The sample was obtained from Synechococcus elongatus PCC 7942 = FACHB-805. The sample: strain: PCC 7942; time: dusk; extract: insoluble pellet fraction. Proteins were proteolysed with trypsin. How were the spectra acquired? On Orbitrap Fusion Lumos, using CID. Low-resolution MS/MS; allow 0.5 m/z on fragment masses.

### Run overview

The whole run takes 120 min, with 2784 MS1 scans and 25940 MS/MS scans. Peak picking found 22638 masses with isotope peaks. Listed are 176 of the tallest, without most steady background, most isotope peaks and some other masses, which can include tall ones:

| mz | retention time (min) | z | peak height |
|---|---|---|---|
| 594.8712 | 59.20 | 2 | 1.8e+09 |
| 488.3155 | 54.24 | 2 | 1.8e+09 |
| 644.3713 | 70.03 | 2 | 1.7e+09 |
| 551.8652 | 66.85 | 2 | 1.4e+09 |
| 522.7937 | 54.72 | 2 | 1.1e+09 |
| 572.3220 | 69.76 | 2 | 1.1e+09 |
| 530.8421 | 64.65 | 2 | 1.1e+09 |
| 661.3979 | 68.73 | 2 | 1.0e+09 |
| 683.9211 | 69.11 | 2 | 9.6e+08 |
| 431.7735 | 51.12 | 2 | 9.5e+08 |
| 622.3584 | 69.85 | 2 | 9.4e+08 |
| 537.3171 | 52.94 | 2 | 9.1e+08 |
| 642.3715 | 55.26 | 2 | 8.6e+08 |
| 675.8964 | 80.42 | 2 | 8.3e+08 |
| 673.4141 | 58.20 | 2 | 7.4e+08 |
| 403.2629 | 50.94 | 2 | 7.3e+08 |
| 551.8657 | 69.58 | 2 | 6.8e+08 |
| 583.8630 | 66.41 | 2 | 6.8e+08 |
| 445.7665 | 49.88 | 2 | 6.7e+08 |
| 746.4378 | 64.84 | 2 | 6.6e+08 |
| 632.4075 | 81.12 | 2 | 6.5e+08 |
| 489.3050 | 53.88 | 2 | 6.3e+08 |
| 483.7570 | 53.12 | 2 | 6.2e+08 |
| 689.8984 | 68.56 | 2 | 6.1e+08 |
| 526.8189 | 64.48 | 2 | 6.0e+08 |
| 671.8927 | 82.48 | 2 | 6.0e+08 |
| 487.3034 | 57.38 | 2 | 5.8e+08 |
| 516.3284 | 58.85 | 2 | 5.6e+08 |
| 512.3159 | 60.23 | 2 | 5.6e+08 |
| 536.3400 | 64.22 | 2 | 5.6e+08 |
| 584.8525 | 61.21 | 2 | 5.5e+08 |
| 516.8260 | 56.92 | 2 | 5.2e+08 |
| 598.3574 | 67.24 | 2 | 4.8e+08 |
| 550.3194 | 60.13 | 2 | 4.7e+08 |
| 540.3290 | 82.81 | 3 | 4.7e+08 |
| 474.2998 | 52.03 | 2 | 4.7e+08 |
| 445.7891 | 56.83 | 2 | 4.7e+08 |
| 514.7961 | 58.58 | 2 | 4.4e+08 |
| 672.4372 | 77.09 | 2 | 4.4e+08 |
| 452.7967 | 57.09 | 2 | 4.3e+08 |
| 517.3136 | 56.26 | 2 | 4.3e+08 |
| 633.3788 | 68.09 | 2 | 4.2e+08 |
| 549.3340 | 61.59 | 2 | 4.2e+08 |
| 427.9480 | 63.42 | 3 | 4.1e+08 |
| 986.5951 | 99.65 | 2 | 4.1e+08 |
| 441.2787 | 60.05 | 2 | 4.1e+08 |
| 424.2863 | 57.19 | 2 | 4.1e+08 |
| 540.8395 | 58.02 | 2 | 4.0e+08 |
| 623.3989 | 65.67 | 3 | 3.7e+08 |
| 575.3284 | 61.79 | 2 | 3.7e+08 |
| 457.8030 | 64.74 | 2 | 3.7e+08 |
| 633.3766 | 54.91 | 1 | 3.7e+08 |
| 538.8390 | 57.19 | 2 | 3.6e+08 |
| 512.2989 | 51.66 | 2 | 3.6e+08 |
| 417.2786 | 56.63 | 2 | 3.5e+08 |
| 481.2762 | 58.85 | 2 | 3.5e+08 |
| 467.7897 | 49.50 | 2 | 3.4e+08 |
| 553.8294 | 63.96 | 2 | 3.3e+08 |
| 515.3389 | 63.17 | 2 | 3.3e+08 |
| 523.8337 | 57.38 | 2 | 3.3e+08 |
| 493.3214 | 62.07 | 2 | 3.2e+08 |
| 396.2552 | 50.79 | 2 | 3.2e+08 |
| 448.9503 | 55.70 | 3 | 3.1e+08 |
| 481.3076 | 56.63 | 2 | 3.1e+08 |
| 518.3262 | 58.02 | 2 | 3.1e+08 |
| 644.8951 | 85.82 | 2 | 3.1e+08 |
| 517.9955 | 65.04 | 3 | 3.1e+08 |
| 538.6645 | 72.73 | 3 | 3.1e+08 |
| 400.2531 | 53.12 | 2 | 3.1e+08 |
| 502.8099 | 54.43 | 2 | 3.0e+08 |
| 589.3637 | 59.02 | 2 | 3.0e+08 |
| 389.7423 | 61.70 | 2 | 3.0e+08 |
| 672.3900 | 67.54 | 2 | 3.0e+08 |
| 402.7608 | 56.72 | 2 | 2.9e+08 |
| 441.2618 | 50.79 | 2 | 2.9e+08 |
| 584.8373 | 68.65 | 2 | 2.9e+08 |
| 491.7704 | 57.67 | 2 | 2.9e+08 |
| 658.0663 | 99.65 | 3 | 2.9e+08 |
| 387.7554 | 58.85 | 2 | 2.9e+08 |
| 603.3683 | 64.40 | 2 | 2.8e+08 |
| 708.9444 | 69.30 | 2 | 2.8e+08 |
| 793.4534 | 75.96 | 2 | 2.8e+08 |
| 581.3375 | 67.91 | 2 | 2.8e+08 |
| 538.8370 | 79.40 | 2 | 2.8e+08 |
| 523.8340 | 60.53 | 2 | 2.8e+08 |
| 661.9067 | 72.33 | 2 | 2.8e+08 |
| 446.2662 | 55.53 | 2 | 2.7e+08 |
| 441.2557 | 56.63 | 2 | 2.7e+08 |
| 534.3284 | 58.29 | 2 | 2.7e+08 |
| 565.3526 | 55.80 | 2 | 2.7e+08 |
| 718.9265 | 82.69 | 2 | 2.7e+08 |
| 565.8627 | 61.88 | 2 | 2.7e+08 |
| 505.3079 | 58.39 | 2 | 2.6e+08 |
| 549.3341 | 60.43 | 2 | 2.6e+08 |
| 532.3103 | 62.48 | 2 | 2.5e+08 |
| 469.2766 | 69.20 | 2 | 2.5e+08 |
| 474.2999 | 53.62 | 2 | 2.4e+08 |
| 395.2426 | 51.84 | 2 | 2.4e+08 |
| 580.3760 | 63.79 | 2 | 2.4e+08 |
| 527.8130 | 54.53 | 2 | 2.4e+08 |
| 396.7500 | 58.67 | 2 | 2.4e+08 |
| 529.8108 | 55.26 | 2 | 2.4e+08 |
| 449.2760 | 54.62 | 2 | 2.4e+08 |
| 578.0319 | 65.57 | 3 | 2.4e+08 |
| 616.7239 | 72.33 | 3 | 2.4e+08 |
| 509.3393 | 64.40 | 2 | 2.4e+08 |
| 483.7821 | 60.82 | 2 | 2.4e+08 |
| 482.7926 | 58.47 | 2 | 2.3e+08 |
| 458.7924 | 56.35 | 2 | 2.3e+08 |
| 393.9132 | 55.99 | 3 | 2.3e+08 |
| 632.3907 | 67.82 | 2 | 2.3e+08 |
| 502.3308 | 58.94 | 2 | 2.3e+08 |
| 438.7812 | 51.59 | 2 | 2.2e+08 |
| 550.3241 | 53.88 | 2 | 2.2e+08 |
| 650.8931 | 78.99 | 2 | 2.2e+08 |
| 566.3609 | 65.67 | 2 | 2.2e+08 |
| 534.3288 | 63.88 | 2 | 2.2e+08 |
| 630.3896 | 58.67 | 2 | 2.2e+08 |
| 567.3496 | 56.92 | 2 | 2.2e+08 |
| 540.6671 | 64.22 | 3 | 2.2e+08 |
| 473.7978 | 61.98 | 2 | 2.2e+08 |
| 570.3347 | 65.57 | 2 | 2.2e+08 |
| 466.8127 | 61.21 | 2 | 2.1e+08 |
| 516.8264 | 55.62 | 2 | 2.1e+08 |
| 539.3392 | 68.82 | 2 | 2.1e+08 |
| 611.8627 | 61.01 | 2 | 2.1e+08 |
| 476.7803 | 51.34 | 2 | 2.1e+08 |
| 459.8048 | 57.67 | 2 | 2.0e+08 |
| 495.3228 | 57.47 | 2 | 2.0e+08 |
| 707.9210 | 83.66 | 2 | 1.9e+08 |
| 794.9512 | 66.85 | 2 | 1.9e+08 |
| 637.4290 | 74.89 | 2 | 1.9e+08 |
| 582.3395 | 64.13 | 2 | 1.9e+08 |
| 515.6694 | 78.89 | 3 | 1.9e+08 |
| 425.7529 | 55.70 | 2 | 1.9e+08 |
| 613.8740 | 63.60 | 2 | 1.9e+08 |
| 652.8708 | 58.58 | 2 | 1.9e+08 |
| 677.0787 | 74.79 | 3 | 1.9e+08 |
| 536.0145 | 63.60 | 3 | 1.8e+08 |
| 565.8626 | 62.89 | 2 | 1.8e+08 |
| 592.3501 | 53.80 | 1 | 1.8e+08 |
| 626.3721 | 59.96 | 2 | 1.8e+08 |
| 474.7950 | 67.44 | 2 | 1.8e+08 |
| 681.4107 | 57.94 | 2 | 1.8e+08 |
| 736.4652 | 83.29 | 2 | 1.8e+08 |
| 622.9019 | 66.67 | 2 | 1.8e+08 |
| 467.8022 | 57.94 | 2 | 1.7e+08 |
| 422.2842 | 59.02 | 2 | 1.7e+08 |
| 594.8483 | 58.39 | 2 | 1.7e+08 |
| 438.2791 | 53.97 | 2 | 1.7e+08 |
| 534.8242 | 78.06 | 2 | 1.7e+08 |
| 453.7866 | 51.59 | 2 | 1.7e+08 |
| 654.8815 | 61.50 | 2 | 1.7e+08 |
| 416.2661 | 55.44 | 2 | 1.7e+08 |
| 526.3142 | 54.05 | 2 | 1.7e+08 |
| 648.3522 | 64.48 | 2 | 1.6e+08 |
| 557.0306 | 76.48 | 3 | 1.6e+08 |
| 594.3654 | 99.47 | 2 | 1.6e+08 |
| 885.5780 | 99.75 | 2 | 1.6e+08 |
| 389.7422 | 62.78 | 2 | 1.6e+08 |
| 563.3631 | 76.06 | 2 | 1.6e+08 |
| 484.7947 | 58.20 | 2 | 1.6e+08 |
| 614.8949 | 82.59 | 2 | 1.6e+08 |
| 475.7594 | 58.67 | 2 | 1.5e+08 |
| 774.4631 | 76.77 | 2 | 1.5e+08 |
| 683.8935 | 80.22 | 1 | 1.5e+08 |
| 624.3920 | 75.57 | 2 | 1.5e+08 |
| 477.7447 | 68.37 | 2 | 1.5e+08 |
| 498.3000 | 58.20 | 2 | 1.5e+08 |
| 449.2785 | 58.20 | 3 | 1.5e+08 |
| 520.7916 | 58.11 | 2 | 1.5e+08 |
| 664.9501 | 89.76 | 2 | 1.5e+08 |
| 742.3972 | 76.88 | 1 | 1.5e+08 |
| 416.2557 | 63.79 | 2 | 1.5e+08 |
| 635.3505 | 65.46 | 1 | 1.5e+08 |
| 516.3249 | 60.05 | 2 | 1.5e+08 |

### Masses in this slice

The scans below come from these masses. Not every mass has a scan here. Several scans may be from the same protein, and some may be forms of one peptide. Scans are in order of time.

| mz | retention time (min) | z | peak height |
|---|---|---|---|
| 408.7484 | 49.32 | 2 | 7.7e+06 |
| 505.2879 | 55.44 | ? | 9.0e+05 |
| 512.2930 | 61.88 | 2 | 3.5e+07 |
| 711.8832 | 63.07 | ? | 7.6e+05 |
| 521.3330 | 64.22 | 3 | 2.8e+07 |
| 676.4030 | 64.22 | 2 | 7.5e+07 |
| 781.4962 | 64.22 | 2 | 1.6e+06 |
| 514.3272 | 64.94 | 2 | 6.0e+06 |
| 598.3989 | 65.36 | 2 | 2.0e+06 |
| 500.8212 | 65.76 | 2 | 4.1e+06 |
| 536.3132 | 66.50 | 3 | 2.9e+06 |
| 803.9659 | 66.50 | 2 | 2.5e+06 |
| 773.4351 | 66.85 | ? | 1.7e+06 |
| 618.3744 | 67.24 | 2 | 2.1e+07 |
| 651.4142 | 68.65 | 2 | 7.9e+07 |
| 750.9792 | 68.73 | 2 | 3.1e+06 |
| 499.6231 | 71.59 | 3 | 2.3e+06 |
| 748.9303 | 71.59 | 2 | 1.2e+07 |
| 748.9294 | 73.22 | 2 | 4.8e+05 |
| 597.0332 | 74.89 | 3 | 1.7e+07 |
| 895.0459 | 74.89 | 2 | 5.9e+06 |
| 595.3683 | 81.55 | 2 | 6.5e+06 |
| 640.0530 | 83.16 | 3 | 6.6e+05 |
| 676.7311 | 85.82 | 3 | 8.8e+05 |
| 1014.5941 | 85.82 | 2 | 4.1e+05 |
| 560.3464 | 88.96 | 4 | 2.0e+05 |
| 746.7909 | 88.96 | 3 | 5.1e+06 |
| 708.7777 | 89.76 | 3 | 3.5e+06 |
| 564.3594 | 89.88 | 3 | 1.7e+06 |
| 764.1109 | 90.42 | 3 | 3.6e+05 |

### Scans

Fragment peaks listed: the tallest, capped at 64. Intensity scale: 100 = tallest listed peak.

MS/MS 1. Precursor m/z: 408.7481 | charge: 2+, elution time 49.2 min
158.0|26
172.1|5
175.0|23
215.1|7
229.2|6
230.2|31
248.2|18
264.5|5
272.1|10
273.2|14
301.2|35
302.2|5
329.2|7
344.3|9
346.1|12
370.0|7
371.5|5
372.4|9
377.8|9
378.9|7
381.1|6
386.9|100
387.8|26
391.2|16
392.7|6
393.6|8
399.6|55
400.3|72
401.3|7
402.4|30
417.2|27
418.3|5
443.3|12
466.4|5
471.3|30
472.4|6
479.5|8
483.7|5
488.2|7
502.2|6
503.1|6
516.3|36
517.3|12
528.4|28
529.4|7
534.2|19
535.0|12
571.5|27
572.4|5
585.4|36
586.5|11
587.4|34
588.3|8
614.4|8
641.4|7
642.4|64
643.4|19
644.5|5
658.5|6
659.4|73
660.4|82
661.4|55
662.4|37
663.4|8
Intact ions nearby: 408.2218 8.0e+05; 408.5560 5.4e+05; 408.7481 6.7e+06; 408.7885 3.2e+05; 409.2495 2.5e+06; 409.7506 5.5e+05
Peak assignments: 175.0 (y1); 346.1 (y4); 417.2 (y5); 516.3 (y6); 301.2 (b1); 471.3 (b3); 528.4 (b4); 585.4 (b5); 642.4 (b6); 215.1 (y2-17); 329.2 (y4-17); 273.2 (a1); 372.4 (a2); 443.3 (a3); 614.4 (a6); 399.6 (precursor-18^2+); 418.3 (y5 iso1); 472.4 (b3 iso1); 517.3 (y6 iso1); 529.4 (b4 iso1); 586.5 (b5 iso1); 643.4 (b6 iso1)
Suggested sequence: (+229.16)-AVAGGGR
P(correct): 99%
From: Chorismate synthase (aroC, Q31RS5)

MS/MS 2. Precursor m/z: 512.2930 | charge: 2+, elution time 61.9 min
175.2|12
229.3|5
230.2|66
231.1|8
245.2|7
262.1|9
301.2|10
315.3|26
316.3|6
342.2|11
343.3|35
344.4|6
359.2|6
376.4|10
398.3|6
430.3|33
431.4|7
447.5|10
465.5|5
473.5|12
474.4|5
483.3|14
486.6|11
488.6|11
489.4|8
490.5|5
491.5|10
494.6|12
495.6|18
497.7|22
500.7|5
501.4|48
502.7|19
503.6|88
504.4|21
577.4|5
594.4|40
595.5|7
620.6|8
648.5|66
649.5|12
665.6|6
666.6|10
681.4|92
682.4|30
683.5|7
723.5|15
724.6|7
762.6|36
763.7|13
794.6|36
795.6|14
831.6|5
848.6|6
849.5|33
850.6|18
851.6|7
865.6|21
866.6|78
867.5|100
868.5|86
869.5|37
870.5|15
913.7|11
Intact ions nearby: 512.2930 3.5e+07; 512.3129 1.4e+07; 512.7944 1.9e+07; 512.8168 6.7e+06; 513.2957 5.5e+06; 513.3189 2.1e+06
Peak assignments: 175.2 (y1); 262.1 (y2); 594.4 (y5); 681.4 (y6); 343.3 (b1); 430.3 (b2); 501.4 (b3); 648.5 (b4); 762.6 (b5); 849.5 (b6); 245.2 (y2-17); 359.2 (y3-17); 577.4 (y5-17); 483.3 (b3-18); 831.6 (b6-18); 315.3 (a1); 473.5 (a3); 620.6 (a4); 503.6 (precursor-18^2+); 431.4 (b2 iso1); 595.5 (y5 iso1); 649.5 (b4 iso1); 682.4 (y6 iso1); 763.7 (b5 iso1); 850.6 (b6 iso1)
Suggested sequence: (+229.16)-ISAFNSR
P(correct): 99%
From: LL-diaminopimelate aminotransferase (dapL, Q31PY6)

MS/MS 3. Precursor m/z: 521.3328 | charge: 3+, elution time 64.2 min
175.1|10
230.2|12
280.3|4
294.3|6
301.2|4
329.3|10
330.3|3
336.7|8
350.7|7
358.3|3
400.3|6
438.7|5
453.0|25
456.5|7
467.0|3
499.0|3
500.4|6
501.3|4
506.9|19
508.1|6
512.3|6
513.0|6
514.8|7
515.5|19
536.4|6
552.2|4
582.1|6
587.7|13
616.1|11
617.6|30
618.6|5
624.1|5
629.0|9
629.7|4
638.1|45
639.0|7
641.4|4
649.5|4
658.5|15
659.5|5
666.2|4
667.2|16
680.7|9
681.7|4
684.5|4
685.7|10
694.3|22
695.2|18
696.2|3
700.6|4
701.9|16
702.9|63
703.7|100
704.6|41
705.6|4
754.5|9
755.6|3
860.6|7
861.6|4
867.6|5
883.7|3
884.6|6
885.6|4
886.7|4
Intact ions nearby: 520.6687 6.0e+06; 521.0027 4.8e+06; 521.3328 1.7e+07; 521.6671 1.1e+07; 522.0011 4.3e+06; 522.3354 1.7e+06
Peak assignments: 175.1 (y1); 658.5 (y6); 582.1 (y8^2+); 617.6 (y9^2+); 329.3 (b1); 400.3 (b2); 453.0 (b4^2+); 587.7 (b7^2+); 638.1 (b8^2+); 694.3 (b9^2+); 886.7 (b4-18); 629.0 (b8-18^2+); 685.7 (b9-18^2+); 301.2 (a1); 515.5 (precursor-18^3+); 659.5 (y6 iso1)
Suggested sequence: (+229.16)-VAFK(+229.16)PTATIR
P(correct): 99%
From: Chorismate synthase (aroC, Q31RS5)

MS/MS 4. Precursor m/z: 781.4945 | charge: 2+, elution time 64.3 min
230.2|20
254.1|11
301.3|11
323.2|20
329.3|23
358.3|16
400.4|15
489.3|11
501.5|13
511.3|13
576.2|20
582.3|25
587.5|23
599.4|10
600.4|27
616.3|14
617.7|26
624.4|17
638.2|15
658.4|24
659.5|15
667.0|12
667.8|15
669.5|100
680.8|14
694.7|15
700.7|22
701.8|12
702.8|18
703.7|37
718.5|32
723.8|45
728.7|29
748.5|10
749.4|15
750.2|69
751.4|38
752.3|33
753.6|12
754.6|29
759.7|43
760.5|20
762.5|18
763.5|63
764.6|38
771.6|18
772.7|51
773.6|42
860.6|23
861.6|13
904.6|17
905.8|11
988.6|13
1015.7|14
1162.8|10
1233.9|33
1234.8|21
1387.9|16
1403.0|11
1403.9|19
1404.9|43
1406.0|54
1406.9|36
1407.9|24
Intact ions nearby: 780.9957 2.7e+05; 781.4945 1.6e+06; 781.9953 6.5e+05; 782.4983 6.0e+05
The same neutral mass as scan 3, in a different charge state and at about the same time. The peaks in common include scan 3's b1, b2, b8^2+, b9^2+, y6 and y9^2+.
Peak assignments: 658.4 (y6); 1015.7 (y7); 1162.8 (y8); 1233.9 (y9); 617.7 (y9^2+); 329.3 (b1); 400.4 (b2); 904.6 (b4); 638.2 (b8^2+); 1387.9 (b9); 694.7 (b9^2+); 301.3 (a1); 772.7 (precursor-18^2+); 905.8 (b4 iso1); 1234.8 (y9 iso1)
Suggested sequence: (+229.16)-VAFK(+229.16)PTATIR
P(correct): 99%
From: Chorismate synthase (aroC, Q31RS5)

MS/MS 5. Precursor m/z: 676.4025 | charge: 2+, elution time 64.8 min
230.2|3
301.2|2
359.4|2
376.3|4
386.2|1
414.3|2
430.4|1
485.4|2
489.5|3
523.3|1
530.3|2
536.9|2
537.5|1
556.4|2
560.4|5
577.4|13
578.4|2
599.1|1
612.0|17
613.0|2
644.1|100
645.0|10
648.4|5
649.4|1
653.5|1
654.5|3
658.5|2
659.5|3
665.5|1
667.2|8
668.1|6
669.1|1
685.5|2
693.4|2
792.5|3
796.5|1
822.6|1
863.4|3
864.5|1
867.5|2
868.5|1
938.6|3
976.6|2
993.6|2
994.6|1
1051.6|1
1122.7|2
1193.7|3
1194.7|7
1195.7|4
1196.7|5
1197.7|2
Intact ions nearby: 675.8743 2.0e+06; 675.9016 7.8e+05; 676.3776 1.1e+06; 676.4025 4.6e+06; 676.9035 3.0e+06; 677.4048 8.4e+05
Peak assignments: 376.3 (y1); 523.3 (y2); 938.6 (y7); 301.2 (b1); 414.3 (b2); 485.4 (b3); 556.4 (b4); 685.5 (b5); 976.6 (b8); 667.2 (precursor-18^2+)
Suggested sequence: (+229.16)-AIAAEGSFK(+229.16)
P(correct): 90%
From: A LysR family protein (rbcR, Q99QJ5)

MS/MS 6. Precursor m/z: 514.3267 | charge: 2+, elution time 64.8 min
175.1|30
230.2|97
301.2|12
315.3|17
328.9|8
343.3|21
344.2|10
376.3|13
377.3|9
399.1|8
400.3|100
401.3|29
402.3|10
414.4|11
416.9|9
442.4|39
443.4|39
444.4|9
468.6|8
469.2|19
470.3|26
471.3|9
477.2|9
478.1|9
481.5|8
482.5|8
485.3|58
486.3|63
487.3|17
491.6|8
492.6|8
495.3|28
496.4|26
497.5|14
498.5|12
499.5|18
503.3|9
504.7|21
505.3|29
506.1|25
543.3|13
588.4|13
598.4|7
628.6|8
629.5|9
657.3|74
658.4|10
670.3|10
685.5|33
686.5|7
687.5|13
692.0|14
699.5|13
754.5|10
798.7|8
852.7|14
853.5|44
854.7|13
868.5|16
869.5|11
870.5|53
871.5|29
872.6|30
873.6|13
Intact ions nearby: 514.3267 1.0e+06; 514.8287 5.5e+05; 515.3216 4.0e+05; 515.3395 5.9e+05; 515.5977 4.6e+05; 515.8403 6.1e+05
Peak assignments: 175.1 (y1); 485.3 (y4); 598.4 (y5); 685.5 (y6); 343.3 (b1); 543.3 (b3); 657.3 (b4); 754.5 (b5); 853.5 (b6); 315.3 (a1); 505.3 (precursor-18^2+); 658.4 (b4 iso1); 686.5 (y6 iso1)
Suggested sequence: (+229.16)-ISLNPVR
P(correct): 99%
From: Carboxyl-terminal-processing protease (Synpcc7942_2330, Q31KQ9)

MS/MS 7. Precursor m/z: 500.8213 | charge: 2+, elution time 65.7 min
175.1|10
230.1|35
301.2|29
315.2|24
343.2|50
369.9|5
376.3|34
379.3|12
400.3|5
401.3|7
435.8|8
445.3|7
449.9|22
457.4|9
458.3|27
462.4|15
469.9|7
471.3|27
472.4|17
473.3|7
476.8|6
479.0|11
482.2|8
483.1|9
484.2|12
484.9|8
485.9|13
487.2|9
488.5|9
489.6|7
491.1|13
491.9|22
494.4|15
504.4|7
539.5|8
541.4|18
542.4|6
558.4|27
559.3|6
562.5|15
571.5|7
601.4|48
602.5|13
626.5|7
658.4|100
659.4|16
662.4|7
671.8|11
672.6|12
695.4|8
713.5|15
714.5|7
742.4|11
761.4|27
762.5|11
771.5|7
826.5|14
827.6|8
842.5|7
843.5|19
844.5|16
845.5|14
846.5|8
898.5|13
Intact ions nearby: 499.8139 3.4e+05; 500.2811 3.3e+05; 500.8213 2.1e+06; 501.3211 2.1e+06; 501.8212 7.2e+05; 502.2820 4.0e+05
Peak assignments: 175.1 (y1); 658.4 (y6); 343.2 (b1); 539.5 (b3); 626.5 (b4); 713.5 (b5); 826.5 (b6); 445.3 (y4-17); 695.4 (b5-18); 315.2 (a1); 491.9 (precursor-18^2+); 659.4 (y6 iso1); 714.5 (b5 iso1); 827.6 (b6 iso1)
Suggested sequence: (+229.16)-LPVSSLR
P(correct): 45%
From: Uncharacterized protein (Synpcc7942_2262, Q31KX7), if the peptide is right

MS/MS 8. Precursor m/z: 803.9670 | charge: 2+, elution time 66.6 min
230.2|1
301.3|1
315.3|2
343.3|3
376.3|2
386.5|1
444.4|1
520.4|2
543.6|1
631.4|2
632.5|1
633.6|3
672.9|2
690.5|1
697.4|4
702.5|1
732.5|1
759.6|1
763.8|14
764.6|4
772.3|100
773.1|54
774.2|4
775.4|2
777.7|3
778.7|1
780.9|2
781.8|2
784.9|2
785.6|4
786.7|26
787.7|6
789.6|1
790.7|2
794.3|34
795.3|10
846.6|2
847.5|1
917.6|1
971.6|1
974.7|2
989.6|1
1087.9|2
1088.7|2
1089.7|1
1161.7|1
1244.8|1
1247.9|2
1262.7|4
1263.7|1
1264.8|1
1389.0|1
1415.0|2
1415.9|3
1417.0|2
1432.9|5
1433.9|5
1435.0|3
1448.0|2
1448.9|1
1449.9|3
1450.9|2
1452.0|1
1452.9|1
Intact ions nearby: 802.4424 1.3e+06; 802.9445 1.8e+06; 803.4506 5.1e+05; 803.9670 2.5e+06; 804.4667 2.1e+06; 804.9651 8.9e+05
Peak assignments: 520.4 (y3); 633.6 (y4)
Suggested sequence: (+229.16)-AIEM(+15.99)AGGVLGSK(+229.16)
P(correct): 99%
From: Fumarate hydratase class II (fumC, Q31PI2)

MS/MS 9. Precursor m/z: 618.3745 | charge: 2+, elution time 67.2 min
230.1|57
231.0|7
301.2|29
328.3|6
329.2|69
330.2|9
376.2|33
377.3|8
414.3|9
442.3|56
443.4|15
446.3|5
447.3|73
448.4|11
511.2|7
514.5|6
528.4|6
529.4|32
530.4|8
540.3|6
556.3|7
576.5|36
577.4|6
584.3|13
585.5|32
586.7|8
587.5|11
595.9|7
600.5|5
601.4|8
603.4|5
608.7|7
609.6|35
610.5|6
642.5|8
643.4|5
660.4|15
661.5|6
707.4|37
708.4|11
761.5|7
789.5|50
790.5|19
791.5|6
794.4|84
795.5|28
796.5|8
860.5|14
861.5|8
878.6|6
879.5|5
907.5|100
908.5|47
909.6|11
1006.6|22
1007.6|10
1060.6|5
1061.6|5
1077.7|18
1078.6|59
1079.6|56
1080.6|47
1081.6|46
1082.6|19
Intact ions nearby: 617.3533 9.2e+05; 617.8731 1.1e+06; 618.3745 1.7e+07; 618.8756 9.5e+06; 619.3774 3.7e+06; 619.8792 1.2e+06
Peak assignments: 376.2 (y1); 447.3 (y2); 576.5 (y3); 707.4 (y4); 794.4 (y5); 907.5 (y6); 329.2 (b1); 442.3 (b2); 529.4 (b3); 660.4 (b4); 789.5 (b5); 860.5 (b6); 642.5 (b4-18); 301.2 (a1); 414.3 (a2); 761.5 (a5); 609.6 (precursor-18^2+); 377.3 (y1 iso1); 443.4 (b2 iso1); 448.4 (y2 iso1); 530.4 (b3 iso1); 577.4 (y3 iso1); 661.5 (b4 iso1); 708.4 (y4 iso1); 790.5 (b5 iso1); 795.5 (y5 iso1); 861.5 (b6 iso1); 908.5 (y6 iso1)
Suggested sequence: (+229.16)-VLSMEAK(+229.16)
P(correct): 99%
From: Membrane-associated 30 kD protein-like (Synpcc7942_0794, Q31Q43)

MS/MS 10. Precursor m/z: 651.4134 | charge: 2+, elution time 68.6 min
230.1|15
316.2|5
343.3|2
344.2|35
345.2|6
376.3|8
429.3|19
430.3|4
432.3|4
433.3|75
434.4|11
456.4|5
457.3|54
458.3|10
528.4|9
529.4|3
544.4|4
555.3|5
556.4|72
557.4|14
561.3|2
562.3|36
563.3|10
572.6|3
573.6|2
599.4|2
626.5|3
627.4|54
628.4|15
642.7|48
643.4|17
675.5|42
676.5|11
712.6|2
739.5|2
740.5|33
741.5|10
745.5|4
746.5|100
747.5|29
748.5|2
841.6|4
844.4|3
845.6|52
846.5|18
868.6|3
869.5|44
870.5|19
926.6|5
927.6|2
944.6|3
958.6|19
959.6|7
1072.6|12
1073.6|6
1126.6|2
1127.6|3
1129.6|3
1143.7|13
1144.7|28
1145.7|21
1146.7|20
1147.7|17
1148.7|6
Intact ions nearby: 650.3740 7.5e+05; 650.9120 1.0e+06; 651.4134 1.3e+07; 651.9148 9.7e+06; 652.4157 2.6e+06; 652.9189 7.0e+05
Peak assignments: 376.3 (y1); 433.3 (y2); 562.3 (y3); 675.5 (y4); 746.5 (y5); 845.6 (y6); 958.6 (y7); 344.2 (b1); 457.3 (b2); 556.4 (b3); 627.4 (b4); 740.5 (b5); 869.5 (b6); 926.6 (b7); 544.4 (y3-18); 316.2 (a1); 429.3 (a2); 528.4 (a3); 599.4 (a4); 712.6 (a5); 841.6 (a6); 642.7 (precursor-18^2+); 434.4 (y2 iso1); 458.3 (b2 iso1); 557.4 (b3 iso1); 563.3 (y3 iso1); 628.4 (b4 iso1); 676.5 (y4 iso1); 741.5 (b5 iso1); 747.5 (y5 iso1); 846.5 (y6 iso1); 870.5 (b6 iso1); 927.6 (b7 iso1); 959.6 (y7 iso1)
Suggested sequence: (+229.16)-NLVALEGK(+229.16)
P(correct): 99%
From: Membrane-associated 30 kD protein-like (Synpcc7942_0794, Q31Q43)

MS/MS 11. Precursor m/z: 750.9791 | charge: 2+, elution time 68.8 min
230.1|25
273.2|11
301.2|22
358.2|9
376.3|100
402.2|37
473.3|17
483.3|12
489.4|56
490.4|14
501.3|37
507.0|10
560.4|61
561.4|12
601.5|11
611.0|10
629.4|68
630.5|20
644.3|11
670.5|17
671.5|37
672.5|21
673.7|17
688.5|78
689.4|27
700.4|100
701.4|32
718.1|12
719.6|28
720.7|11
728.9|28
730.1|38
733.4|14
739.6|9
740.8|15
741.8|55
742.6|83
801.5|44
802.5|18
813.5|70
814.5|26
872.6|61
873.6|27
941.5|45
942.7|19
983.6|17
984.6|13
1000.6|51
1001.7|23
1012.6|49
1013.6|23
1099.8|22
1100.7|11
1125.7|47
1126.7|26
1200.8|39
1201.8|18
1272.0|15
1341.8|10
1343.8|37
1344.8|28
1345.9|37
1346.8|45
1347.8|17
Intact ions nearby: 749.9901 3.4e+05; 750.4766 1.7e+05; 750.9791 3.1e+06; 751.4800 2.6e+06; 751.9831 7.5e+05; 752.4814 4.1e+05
Peak assignments: 376.3 (y1); 489.4 (y2); 560.4 (y3); 688.5 (y4); 801.5 (y5); 872.6 (y6); 1000.6 (y7); 1099.8 (y8); 1200.8 (y9); 301.2 (b1); 402.2 (b2); 501.3 (b3); 629.4 (b4); 700.4 (b5); 813.5 (b6); 941.5 (b7); 1012.6 (b8); 1125.7 (b9); 358.2 (y1-18); 670.5 (y4-18); 983.6 (y7-17); 483.3 (b3-18); 273.2 (a1); 473.3 (a3); 741.8 (precursor-18^2+); 490.4 (y2 iso1); 561.4 (y3 iso1); 630.5 (b4 iso1); 689.4 (y4 iso1); 701.4 (b5 iso1); 802.5 (y5 iso1); 814.5 (b6 iso1); 873.6 (y6 iso1); 942.7 (b7 iso1); 984.6 (y7-17 iso1); 1001.7 (y7 iso1); 1013.6 (b8 iso1); 1100.7 (y8 iso1); 1126.7 (b9 iso1); 1201.8 (y9 iso1)
Suggested sequence: (+229.16)-ATVQAIQAIK(+229.16)
P(correct): 99%
From: Allophycocyanin beta chain (apcB, P06113)

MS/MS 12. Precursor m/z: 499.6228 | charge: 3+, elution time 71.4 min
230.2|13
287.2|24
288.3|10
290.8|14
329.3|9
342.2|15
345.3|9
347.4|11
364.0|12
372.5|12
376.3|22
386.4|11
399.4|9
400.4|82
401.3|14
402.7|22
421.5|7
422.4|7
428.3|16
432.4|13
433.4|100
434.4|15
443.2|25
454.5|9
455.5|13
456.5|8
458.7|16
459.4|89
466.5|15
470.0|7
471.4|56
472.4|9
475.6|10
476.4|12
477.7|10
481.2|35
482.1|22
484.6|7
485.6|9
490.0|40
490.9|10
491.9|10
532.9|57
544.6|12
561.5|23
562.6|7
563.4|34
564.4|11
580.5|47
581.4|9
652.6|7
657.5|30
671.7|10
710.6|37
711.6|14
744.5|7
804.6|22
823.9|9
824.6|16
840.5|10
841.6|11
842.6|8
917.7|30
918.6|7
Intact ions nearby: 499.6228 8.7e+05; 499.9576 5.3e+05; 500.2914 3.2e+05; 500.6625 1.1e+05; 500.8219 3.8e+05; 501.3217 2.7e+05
Peak assignments: 376.3 (y1); 433.4 (y2); 580.5 (y3); 347.4 (y4^2+); 804.6 (b5); 917.7 (b6); 459.4 (b6^2+); 532.9 (b7^2+); 561.5 (b8^2+ or y8-18^2+); 434.4 (y2 iso1); 581.4 (y3 iso1); 918.6 (b6 iso1)
Suggested sequence: (+229.16)-QVM(+15.99)AELFGK(+229.16)
P(correct): 98%
From: Pyruvate dehydrogenase E1 component subunit alpha (pdhA, Q31LU5)

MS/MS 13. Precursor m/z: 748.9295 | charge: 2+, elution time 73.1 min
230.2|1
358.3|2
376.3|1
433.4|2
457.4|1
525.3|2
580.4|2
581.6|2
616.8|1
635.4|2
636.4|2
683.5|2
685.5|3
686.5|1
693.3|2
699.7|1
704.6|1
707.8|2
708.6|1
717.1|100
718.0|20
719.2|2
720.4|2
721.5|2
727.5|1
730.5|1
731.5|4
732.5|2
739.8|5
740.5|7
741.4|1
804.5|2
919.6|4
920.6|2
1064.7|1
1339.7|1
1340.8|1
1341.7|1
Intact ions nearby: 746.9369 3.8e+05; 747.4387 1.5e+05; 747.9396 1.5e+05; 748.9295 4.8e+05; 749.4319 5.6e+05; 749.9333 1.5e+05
The same neutral mass as scan 12, in a different charge state, but 2 min later. Shared peaks include scan 12's y1, y2 and y3.
Peak assignments: 376.3 (y1); 433.4 (y2); 580.4 (y3); 739.8 (precursor-18^2+)
Suggested sequence: (+229.16)-QVM(+15.99)AELFGK(+229.16)
P(correct): 90%
From: Pyruvate dehydrogenase E1 component subunit alpha (pdhA, Q31LU5)

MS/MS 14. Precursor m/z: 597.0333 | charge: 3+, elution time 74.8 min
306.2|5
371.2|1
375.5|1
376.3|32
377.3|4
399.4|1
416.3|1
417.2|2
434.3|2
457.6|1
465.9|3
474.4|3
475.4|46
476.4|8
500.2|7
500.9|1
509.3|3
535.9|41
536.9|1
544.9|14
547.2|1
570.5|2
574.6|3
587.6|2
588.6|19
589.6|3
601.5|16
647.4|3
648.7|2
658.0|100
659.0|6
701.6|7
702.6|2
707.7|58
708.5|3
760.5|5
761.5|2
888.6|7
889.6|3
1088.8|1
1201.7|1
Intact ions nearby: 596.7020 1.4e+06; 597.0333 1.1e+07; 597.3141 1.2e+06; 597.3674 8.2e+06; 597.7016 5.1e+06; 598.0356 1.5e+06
Peak assignments: 376.3 (y1); 475.4 (y2); 588.6 (y3); 701.6 (y4); 465.9 (b8^2+); 509.3 (b9^2+); 544.9 (b10^2+); 1201.7 (b11); 601.5 (b11^2+); 658.0 (b12^2+); 707.7 (b13^2+); 500.2 (b9-18^2+); 535.9 (b10-18^2+); 377.3 (y1 iso1); 476.4 (y2 iso1); 589.6 (y3 iso1); 702.6 (y4 iso1)
Suggested sequence: (+229.16)-AAATISAN(+0.98)SALIVK(+229.16)
P(correct): 85%
From: Allophycocyanin beta chain (apcB, P06113)

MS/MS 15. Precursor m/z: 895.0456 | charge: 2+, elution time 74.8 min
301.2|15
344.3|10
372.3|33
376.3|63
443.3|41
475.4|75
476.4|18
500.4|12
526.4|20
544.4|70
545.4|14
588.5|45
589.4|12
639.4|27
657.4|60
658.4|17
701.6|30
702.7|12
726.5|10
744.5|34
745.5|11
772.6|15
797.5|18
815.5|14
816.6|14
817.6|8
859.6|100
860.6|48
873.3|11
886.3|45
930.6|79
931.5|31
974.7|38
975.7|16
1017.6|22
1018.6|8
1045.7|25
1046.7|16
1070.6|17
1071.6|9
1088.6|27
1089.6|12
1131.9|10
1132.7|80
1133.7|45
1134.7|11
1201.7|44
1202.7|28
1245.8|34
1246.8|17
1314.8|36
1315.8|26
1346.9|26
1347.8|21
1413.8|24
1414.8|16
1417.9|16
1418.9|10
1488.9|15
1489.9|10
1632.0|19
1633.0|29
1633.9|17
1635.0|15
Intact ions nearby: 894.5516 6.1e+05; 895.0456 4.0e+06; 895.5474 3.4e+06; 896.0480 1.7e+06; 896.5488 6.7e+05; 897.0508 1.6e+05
The same neutral mass as scan 14, at another charge and at about the same time. Recurring here: scan 14's b11, y1, y2, y3 and y4.
Peak assignments: 376.3 (y1); 475.4 (y2); 588.5 (y3); 701.6 (y4); 772.6 (y5); 859.6 (y6); 974.7 (y7); 1045.7 (y8); 1132.7 (y9); 1245.8 (y10); 1346.9 (y11); 1417.9 (y12); 1488.9 (y13); 301.2 (b1); 372.3 (b2); 443.3 (b3); 544.4 (b4); 657.4 (b5); 744.5 (b6); 815.5 (b7); 930.6 (b8); 1017.6 (b9); 1088.6 (b10); 1201.7 (b11); 1314.8 (b12); 1413.8 (b13); 526.4 (b4-18); 639.4 (b5-18); 726.5 (b6-18); 797.5 (b7-18); 1070.6 (b10-18); 344.3 (a2); 886.3 (precursor-18^2+); 476.4 (y2 iso1); 545.4 (b4 iso1); 589.4 (y3 iso1); 658.4 (b5 iso1); 702.7 (y4 iso1); 745.5 (b6 iso1); 860.6 (y6 iso1); 931.5 (b8 iso1); 975.7 (y7 iso1); 1018.6 (b9 iso1); 1046.7 (y8 iso1); 1071.6 (b10-18 iso1); 1089.6 (b10 iso1); 1133.7 (y9 iso1); 1202.7 (b11 iso1); 1246.8 (y10 iso1); 1315.8 (b12 iso1); 1347.8 (y11 iso1); 1414.8 (b13 iso1); 1418.9 (y12 iso1); 1489.9 (y13 iso1)
Suggested sequence: (+229.16)-AAATISAN(+0.98)SALIVK(+229.16)
P(correct): 99%
From: Allophycocyanin beta chain (apcB, P06113)

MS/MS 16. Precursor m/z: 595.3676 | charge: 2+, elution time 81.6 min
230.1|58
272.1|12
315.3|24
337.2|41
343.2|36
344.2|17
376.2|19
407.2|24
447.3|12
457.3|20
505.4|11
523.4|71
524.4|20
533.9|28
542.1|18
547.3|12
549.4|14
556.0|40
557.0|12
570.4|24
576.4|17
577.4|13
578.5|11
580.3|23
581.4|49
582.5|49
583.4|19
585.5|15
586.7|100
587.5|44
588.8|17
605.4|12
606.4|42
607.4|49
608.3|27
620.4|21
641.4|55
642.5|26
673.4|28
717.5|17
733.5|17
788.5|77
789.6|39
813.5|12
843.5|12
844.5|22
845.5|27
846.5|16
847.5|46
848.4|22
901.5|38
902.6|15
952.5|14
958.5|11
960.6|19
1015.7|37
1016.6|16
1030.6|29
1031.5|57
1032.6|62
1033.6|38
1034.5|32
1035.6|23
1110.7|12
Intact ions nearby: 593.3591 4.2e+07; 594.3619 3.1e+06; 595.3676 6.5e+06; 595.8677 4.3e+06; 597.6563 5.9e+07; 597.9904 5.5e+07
Peak assignments: 549.4 (y4); 620.4 (y5); 733.5 (y6); 847.5 (y7); 343.2 (b1); 457.3 (b2); 570.4 (b3); 641.4 (b4); 788.5 (b5); 901.5 (b6); 1015.7 (b7); 272.1 (y2-17); 315.3 (a1); 586.7 (precursor-18^2+); 642.5 (b4 iso1); 789.6 (b5 iso1); 848.4 (y7 iso1); 902.6 (b6 iso1); 1016.6 (b7 iso1)
Suggested sequence: (+229.16)-LNLAFLNR
P(correct): 99%
From: Uncharacterized protein (Synpcc7942_2262, Q31KX7)

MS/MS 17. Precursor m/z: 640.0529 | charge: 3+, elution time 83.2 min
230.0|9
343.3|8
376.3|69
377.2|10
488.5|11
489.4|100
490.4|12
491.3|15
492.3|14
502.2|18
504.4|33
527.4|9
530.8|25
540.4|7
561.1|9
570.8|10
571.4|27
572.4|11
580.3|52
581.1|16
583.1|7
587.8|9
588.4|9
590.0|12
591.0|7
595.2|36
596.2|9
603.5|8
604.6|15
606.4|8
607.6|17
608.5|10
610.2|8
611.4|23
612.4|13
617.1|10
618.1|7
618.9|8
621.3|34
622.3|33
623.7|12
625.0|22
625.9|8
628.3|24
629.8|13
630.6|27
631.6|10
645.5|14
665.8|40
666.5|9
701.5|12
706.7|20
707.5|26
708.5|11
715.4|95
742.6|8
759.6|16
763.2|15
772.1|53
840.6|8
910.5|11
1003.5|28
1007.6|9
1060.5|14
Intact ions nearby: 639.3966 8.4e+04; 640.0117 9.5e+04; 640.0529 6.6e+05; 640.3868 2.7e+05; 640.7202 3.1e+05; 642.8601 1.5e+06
Peak assignments: 376.3 (y1); 489.4 (y2); 588.4 (y3); 645.5 (y4); 759.6 (y5); 343.3 (b1); 1003.5 (b7); 502.2 (b7^2+); 1060.5 (b8); 530.8 (b8^2+); 580.3 (b9^2+); 665.8 (b11^2+); 715.4 (b12^2+); 772.1 (b13^2+); 742.6 (y5-17); 840.6 (y6-18); 763.2 (b13-18^2+); 377.2 (y1 iso1); 490.4 (y2 iso1)
Suggested sequence: (+229.16)-LTM(+15.99)ADLLGVNGVLK(+229.16)
P(correct): 99%
From: Uncharacterized protein (Synpcc7942_1711, Q31MH8)

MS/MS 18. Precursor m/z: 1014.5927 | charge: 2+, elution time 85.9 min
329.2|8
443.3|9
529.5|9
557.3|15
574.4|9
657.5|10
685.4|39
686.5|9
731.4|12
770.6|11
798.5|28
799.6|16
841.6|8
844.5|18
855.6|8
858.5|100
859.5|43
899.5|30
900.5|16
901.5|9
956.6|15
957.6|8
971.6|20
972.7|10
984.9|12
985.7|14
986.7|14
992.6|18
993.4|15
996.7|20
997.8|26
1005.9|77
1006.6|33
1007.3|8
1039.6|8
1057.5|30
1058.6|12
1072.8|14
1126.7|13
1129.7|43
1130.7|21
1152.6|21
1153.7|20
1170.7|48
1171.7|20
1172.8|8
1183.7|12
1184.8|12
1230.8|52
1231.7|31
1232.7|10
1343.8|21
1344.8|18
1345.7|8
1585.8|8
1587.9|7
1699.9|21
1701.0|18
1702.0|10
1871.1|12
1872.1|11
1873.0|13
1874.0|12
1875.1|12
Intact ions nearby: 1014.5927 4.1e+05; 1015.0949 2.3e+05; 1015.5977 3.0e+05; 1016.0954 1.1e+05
Peak assignments: 858.5 (y8); 971.6 (y9); 1072.8 (y10); 1129.7 (y11); 1230.8 (y12); 1343.8 (y13); 1585.8 (y15); 1699.9 (y16); 329.2 (b1); 443.3 (b2); 557.3 (b3); 685.4 (b4); 798.5 (b5); 899.5 (b6); 956.6 (b7); 1057.5 (b8); 1170.7 (b9); 841.6 (y8-17); 1039.6 (b8-18); 1152.6 (b9-18); 529.5 (a3); 657.5 (a4); 770.6 (a5); 1005.9 (precursor-18^2+); 799.6 (b5 iso1); 859.5 (y8 iso1); 900.5 (b6 iso1); 957.6 (b7 iso1); 972.7 (y9 iso1); 1058.6 (b8 iso1); 1130.7 (y11 iso1); 1171.7 (b9 iso1); 1231.7 (y12 iso1); 1344.8 (y13 iso1); 1701.0 (y16 iso1)
Suggested sequence: (+229.16)-VNNQLTGTLPGAFVVLR
P(correct): 99%
From: C-type lysozyme inhibitor domain-containing protein (Synpcc7942_2095, Q31LE4)

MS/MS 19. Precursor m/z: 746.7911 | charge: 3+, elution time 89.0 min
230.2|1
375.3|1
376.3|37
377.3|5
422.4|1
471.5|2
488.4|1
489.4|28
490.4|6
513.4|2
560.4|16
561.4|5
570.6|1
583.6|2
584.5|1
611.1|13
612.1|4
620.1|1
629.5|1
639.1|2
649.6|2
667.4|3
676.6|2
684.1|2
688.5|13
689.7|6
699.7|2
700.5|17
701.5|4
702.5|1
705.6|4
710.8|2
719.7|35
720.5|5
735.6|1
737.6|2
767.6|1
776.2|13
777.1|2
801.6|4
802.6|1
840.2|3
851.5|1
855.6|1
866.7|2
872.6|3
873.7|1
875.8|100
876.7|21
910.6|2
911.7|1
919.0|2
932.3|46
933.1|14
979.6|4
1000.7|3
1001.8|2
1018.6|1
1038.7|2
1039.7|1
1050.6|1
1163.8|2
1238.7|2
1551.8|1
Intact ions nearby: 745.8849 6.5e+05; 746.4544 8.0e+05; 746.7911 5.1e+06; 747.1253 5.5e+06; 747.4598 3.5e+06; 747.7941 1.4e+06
Relative to scan 11, the neutral mass is about 737.41 Da heavier. Recurring here: scan 11's y1, y2, y3, y4, y5, y6 and y7. Shifted by that mass: scan 11's b3 to 1238.7 (b11 here).
Peak assignments: 376.3 (y1); 489.4 (y2); 560.4 (y3); 688.5 (y4); 801.6 (y5); 872.6 (y6); 1000.7 (y7); 700.5 (b5); 910.6 (b7); 1238.7 (b11); 719.7 (b13^2+); 776.2 (b14^2+); 840.2 (b15^2+); 875.8 (b16^2+); 932.3 (b17^2+); 471.5 (y2-18); 611.1 (b11-18^2+); 377.3 (y1 iso1); 490.4 (y2 iso1); 689.7 (y4 iso1); 701.5 (b5 iso1); 802.6 (y5 iso1); 873.7 (y6 iso1); 911.7 (b7 iso1); 1001.8 (y7 iso1)
Suggested sequence: (+229.16)-NSLGVPIGATVQAIQAIK(+229.16)
P(correct): 99%
From: Allophycocyanin beta chain (apcB, P06113)

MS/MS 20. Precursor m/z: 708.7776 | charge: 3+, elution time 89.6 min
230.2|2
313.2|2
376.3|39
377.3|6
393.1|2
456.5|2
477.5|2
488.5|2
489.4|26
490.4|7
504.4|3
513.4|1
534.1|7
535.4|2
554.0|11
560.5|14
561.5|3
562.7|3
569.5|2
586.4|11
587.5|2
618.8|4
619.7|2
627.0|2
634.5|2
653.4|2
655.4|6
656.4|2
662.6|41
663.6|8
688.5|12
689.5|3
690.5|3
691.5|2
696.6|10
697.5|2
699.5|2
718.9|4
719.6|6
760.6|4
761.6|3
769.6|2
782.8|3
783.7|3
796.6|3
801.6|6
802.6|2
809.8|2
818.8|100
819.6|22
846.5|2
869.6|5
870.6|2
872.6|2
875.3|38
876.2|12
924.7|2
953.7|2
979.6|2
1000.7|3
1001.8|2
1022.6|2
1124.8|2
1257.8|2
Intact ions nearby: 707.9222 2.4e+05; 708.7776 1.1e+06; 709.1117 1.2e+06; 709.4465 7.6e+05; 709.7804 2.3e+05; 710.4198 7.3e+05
Compared with scan 19, this peptide measures about 114.04 Da lighter. Recurring here: scan 19's y1, y2, y3, y4, y5, y6 and y7. Shifted by that mass, divided by the ion's charge: scan 19's b5 to 586.4 (b4 here), b7 to 796.6 (b6 here), b11 to 1124.8 (b10 here), b13^2+ to 662.6 (b12^2+ here), b16^2+ to 818.8 (b15^2+ here).
Peak assignments: 376.3 (y1); 489.4 (y2); 560.5 (y3); 688.5 (y4); 801.6 (y5); 872.6 (y6); 1000.7 (y7); 586.4 (b4); 796.6 (b6); 924.7 (b8); 1124.8 (b10); 627.0 (b11^2+); 662.6 (b12^2+); 818.8 (b15^2+); 875.3 (b16^2+); 504.4 (b9-18^2+); 554.0 (b10-18^2+); 377.3 (y1 iso1); 490.4 (y2 iso1); 561.5 (y3 iso1); 587.5 (b4 iso1); 689.5 (y4 iso1); 802.6 (y5 iso1); 1001.8 (y7 iso1)
Suggested sequence: (+229.16)-SLGVPIGATVQAIQAIK(+229.16)
P(correct): 99%
From: Allophycocyanin beta chain (apcB, P06113)

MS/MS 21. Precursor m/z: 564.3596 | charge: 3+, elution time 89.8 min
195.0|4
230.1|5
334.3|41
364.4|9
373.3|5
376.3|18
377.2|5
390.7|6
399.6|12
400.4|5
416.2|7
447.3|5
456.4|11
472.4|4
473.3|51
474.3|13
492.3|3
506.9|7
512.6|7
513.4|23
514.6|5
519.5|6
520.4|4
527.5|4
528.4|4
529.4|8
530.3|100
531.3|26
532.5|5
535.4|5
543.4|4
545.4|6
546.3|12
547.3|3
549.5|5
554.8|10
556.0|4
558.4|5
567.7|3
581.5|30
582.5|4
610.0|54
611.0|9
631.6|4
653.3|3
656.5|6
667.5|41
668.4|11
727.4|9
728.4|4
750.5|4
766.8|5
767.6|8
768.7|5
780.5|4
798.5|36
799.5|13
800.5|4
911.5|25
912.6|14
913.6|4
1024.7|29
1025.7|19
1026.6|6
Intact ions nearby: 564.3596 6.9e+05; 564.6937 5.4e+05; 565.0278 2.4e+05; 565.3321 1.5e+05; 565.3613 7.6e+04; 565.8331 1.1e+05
Peak assignments: 376.3 (y1); 473.3 (y2); 530.3 (y3); 667.5 (y4); 334.3 (y4^2+); 780.5 (y5); 631.6 (y10^2+); 543.4 (b3); 656.5 (b4); 727.4 (b5); 364.4 (b5^2+); 798.5 (b6); 399.6 (b6^2+); 911.5 (b7); 1024.7 (b8); 581.5 (b9^2+); 610.0 (b10^2+); 456.4 (b7^2+ or y2-17); 377.2 (y1 iso1); 474.3 (y2 iso1); 531.3 (y3 iso1); 668.4 (y4 iso1); 728.4 (b5 iso1); 799.5 (b6 iso1); 912.6 (b7 iso1); 1025.7 (b8 iso1)
Suggested sequence: (+229.16)-AELLAALLHGPK(+229.16)
P(correct): 99%
From: ATPase (Synpcc7942_0178, Q31RV9)

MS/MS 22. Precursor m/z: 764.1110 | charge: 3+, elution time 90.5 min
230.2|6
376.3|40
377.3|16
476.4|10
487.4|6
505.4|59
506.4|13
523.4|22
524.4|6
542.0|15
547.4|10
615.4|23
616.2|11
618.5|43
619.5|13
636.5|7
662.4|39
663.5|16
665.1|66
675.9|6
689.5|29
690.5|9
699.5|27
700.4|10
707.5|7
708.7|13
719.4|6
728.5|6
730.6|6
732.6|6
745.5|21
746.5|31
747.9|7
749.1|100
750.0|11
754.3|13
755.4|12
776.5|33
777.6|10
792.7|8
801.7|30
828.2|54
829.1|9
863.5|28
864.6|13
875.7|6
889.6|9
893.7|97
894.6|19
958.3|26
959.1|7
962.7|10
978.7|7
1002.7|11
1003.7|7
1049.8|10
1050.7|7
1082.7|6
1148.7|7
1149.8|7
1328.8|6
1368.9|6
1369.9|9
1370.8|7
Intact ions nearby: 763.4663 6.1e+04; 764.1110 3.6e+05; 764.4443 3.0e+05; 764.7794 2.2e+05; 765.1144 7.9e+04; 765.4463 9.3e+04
Peak assignments: 376.3 (y1); 505.4 (y2); 618.5 (y3); 689.5 (y4); 776.5 (y5); 875.7 (y6); 962.7 (y7); 675.9 (y11^2+); 1082.7 (b10); 542.0 (b10^2+); 615.4 (b11^2+); 1328.8 (b12); 665.1 (b12^2+); 708.7 (b13^2+); 801.7 (b15^2+); 893.7 (b17^2+); 958.3 (b18^2+); 487.4 (y2-18); 699.5 (b13-18^2+); 749.1 (b14-18^2+); 792.7 (b15-18^2+); 828.2 (b16-18^2+); 619.5 (y3 iso1); 690.5 (y4 iso1); 777.6 (y5 iso1)
Suggested sequence: (+229.16)-NAVQAGLGAAFVSVSAIEK(+229.16)
P(correct): 99%
From: A LysR family protein (rbcR, Q99QJ5)

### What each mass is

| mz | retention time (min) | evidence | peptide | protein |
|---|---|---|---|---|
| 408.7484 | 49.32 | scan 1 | (+229.16)-AVAGGGR | aroC |
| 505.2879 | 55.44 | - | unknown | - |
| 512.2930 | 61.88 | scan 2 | (+229.16)-ISAFNSR | dapL |
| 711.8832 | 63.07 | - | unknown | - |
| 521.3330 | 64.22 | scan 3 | (+229.16)-VAFK(+229.16)PTATIR | aroC |
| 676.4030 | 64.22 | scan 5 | (+229.16)-AIAAEGSFK(+229.16) | rbcR |
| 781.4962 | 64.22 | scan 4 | (+229.16)-VAFK(+229.16)PTATIR | aroC |
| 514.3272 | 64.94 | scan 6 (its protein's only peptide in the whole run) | (+229.16)-ISLNPVR | Carboxyl-terminal-processing protease (Q31KQ9) (rests on one peptide) |
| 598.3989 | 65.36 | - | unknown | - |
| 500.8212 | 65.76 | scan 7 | (+229.16)-LPVSSLR (only a guess) | Uncharacterized protein (Q31KX7), if the peptide is right |
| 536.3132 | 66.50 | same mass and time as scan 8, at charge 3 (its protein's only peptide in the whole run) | (+229.16)-AIEM(+15.99)AGGVLGSK(+229.16) | fumC (rests on one peptide) |
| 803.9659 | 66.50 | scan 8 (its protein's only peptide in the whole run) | (+229.16)-AIEM(+15.99)AGGVLGSK(+229.16) | fumC (rests on one peptide) |
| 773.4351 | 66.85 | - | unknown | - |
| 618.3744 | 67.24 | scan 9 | (+229.16)-VLSMEAK(+229.16) | Membrane-associated 30 kD protein-like (Q31Q43) |
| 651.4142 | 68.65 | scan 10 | (+229.16)-NLVALEGK(+229.16) | Membrane-associated 30 kD protein-like (Q31Q43) |
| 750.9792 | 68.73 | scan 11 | (+229.16)-ATVQAIQAIK(+229.16) | apcB |
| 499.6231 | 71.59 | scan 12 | (+229.16)-QVM(+15.99)AELFGK(+229.16) | pdhA |
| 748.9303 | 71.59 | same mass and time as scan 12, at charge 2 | (+229.16)-QVM(+15.99)AELFGK(+229.16) | pdhA |
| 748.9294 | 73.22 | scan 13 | (+229.16)-QVM(+15.99)AELFGK(+229.16) | pdhA |
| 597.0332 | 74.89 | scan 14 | (+229.16)-AAATISAN(+0.98)SALIVK(+229.16) | apcB |
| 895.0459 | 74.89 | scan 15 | (+229.16)-AAATISAN(+0.98)SALIVK(+229.16) | apcB |
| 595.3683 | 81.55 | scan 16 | (+229.16)-LNLAFLNR | Uncharacterized protein (Q31KX7) |
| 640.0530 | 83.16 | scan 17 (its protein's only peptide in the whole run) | (+229.16)-LTM(+15.99)ADLLGVNGVLK(+229.16) | Uncharacterized protein (Q31MH8) (rests on one peptide) |
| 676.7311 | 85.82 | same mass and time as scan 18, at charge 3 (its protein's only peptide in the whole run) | (+229.16)-VNNQLTGTLPGAFVVLR | C-type lysozyme inhibitor domain-containing protein (Q31LE4) (rests on one peptide) |
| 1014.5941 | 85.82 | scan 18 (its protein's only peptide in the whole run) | (+229.16)-VNNQLTGTLPGAFVVLR | C-type lysozyme inhibitor domain-containing protein (Q31LE4) (rests on one peptide) |
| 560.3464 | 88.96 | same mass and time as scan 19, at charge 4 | (+229.16)-NSLGVPIGATVQAIQAIK(+229.16) | apcB |
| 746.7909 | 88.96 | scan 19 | (+229.16)-NSLGVPIGATVQAIQAIK(+229.16) | apcB |
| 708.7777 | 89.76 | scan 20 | (+229.16)-SLGVPIGATVQAIQAIK(+229.16) | apcB |
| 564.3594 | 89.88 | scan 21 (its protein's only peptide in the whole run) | (+229.16)-AELLAALLHGPK(+229.16) | ATPase (Q31RV9) (rests on one peptide) |
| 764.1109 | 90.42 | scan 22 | (+229.16)-NAVQAGLGAAFVSVSAIEK(+229.16) | rbcR |

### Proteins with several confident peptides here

- Scans 1, 3 and 4: 2 peptides of Chorismate synthase (aroC, Q31RS5). These scans cover residues 118-124 and 298-307 of its 362 residues.
- Scans 5 and 22: 2 peptides of A LysR family protein (rbcR, Q99QJ5). These scans cover residues 16-24 and 240-258 of its 329 residues.
- Scans 9 and 10: 2 peptides of Membrane-associated 30 kD protein-like (Synpcc7942_0794, Q31Q43). These scans cover residues 121-128 and 175-181 of its 257 residues.
- Scans 11, 14, 15, 19 and 20: 4 peptides of Allophycocyanin beta chain (apcB, P06113). These scans cover residues 40-53 and 117-134 of its 161 residues.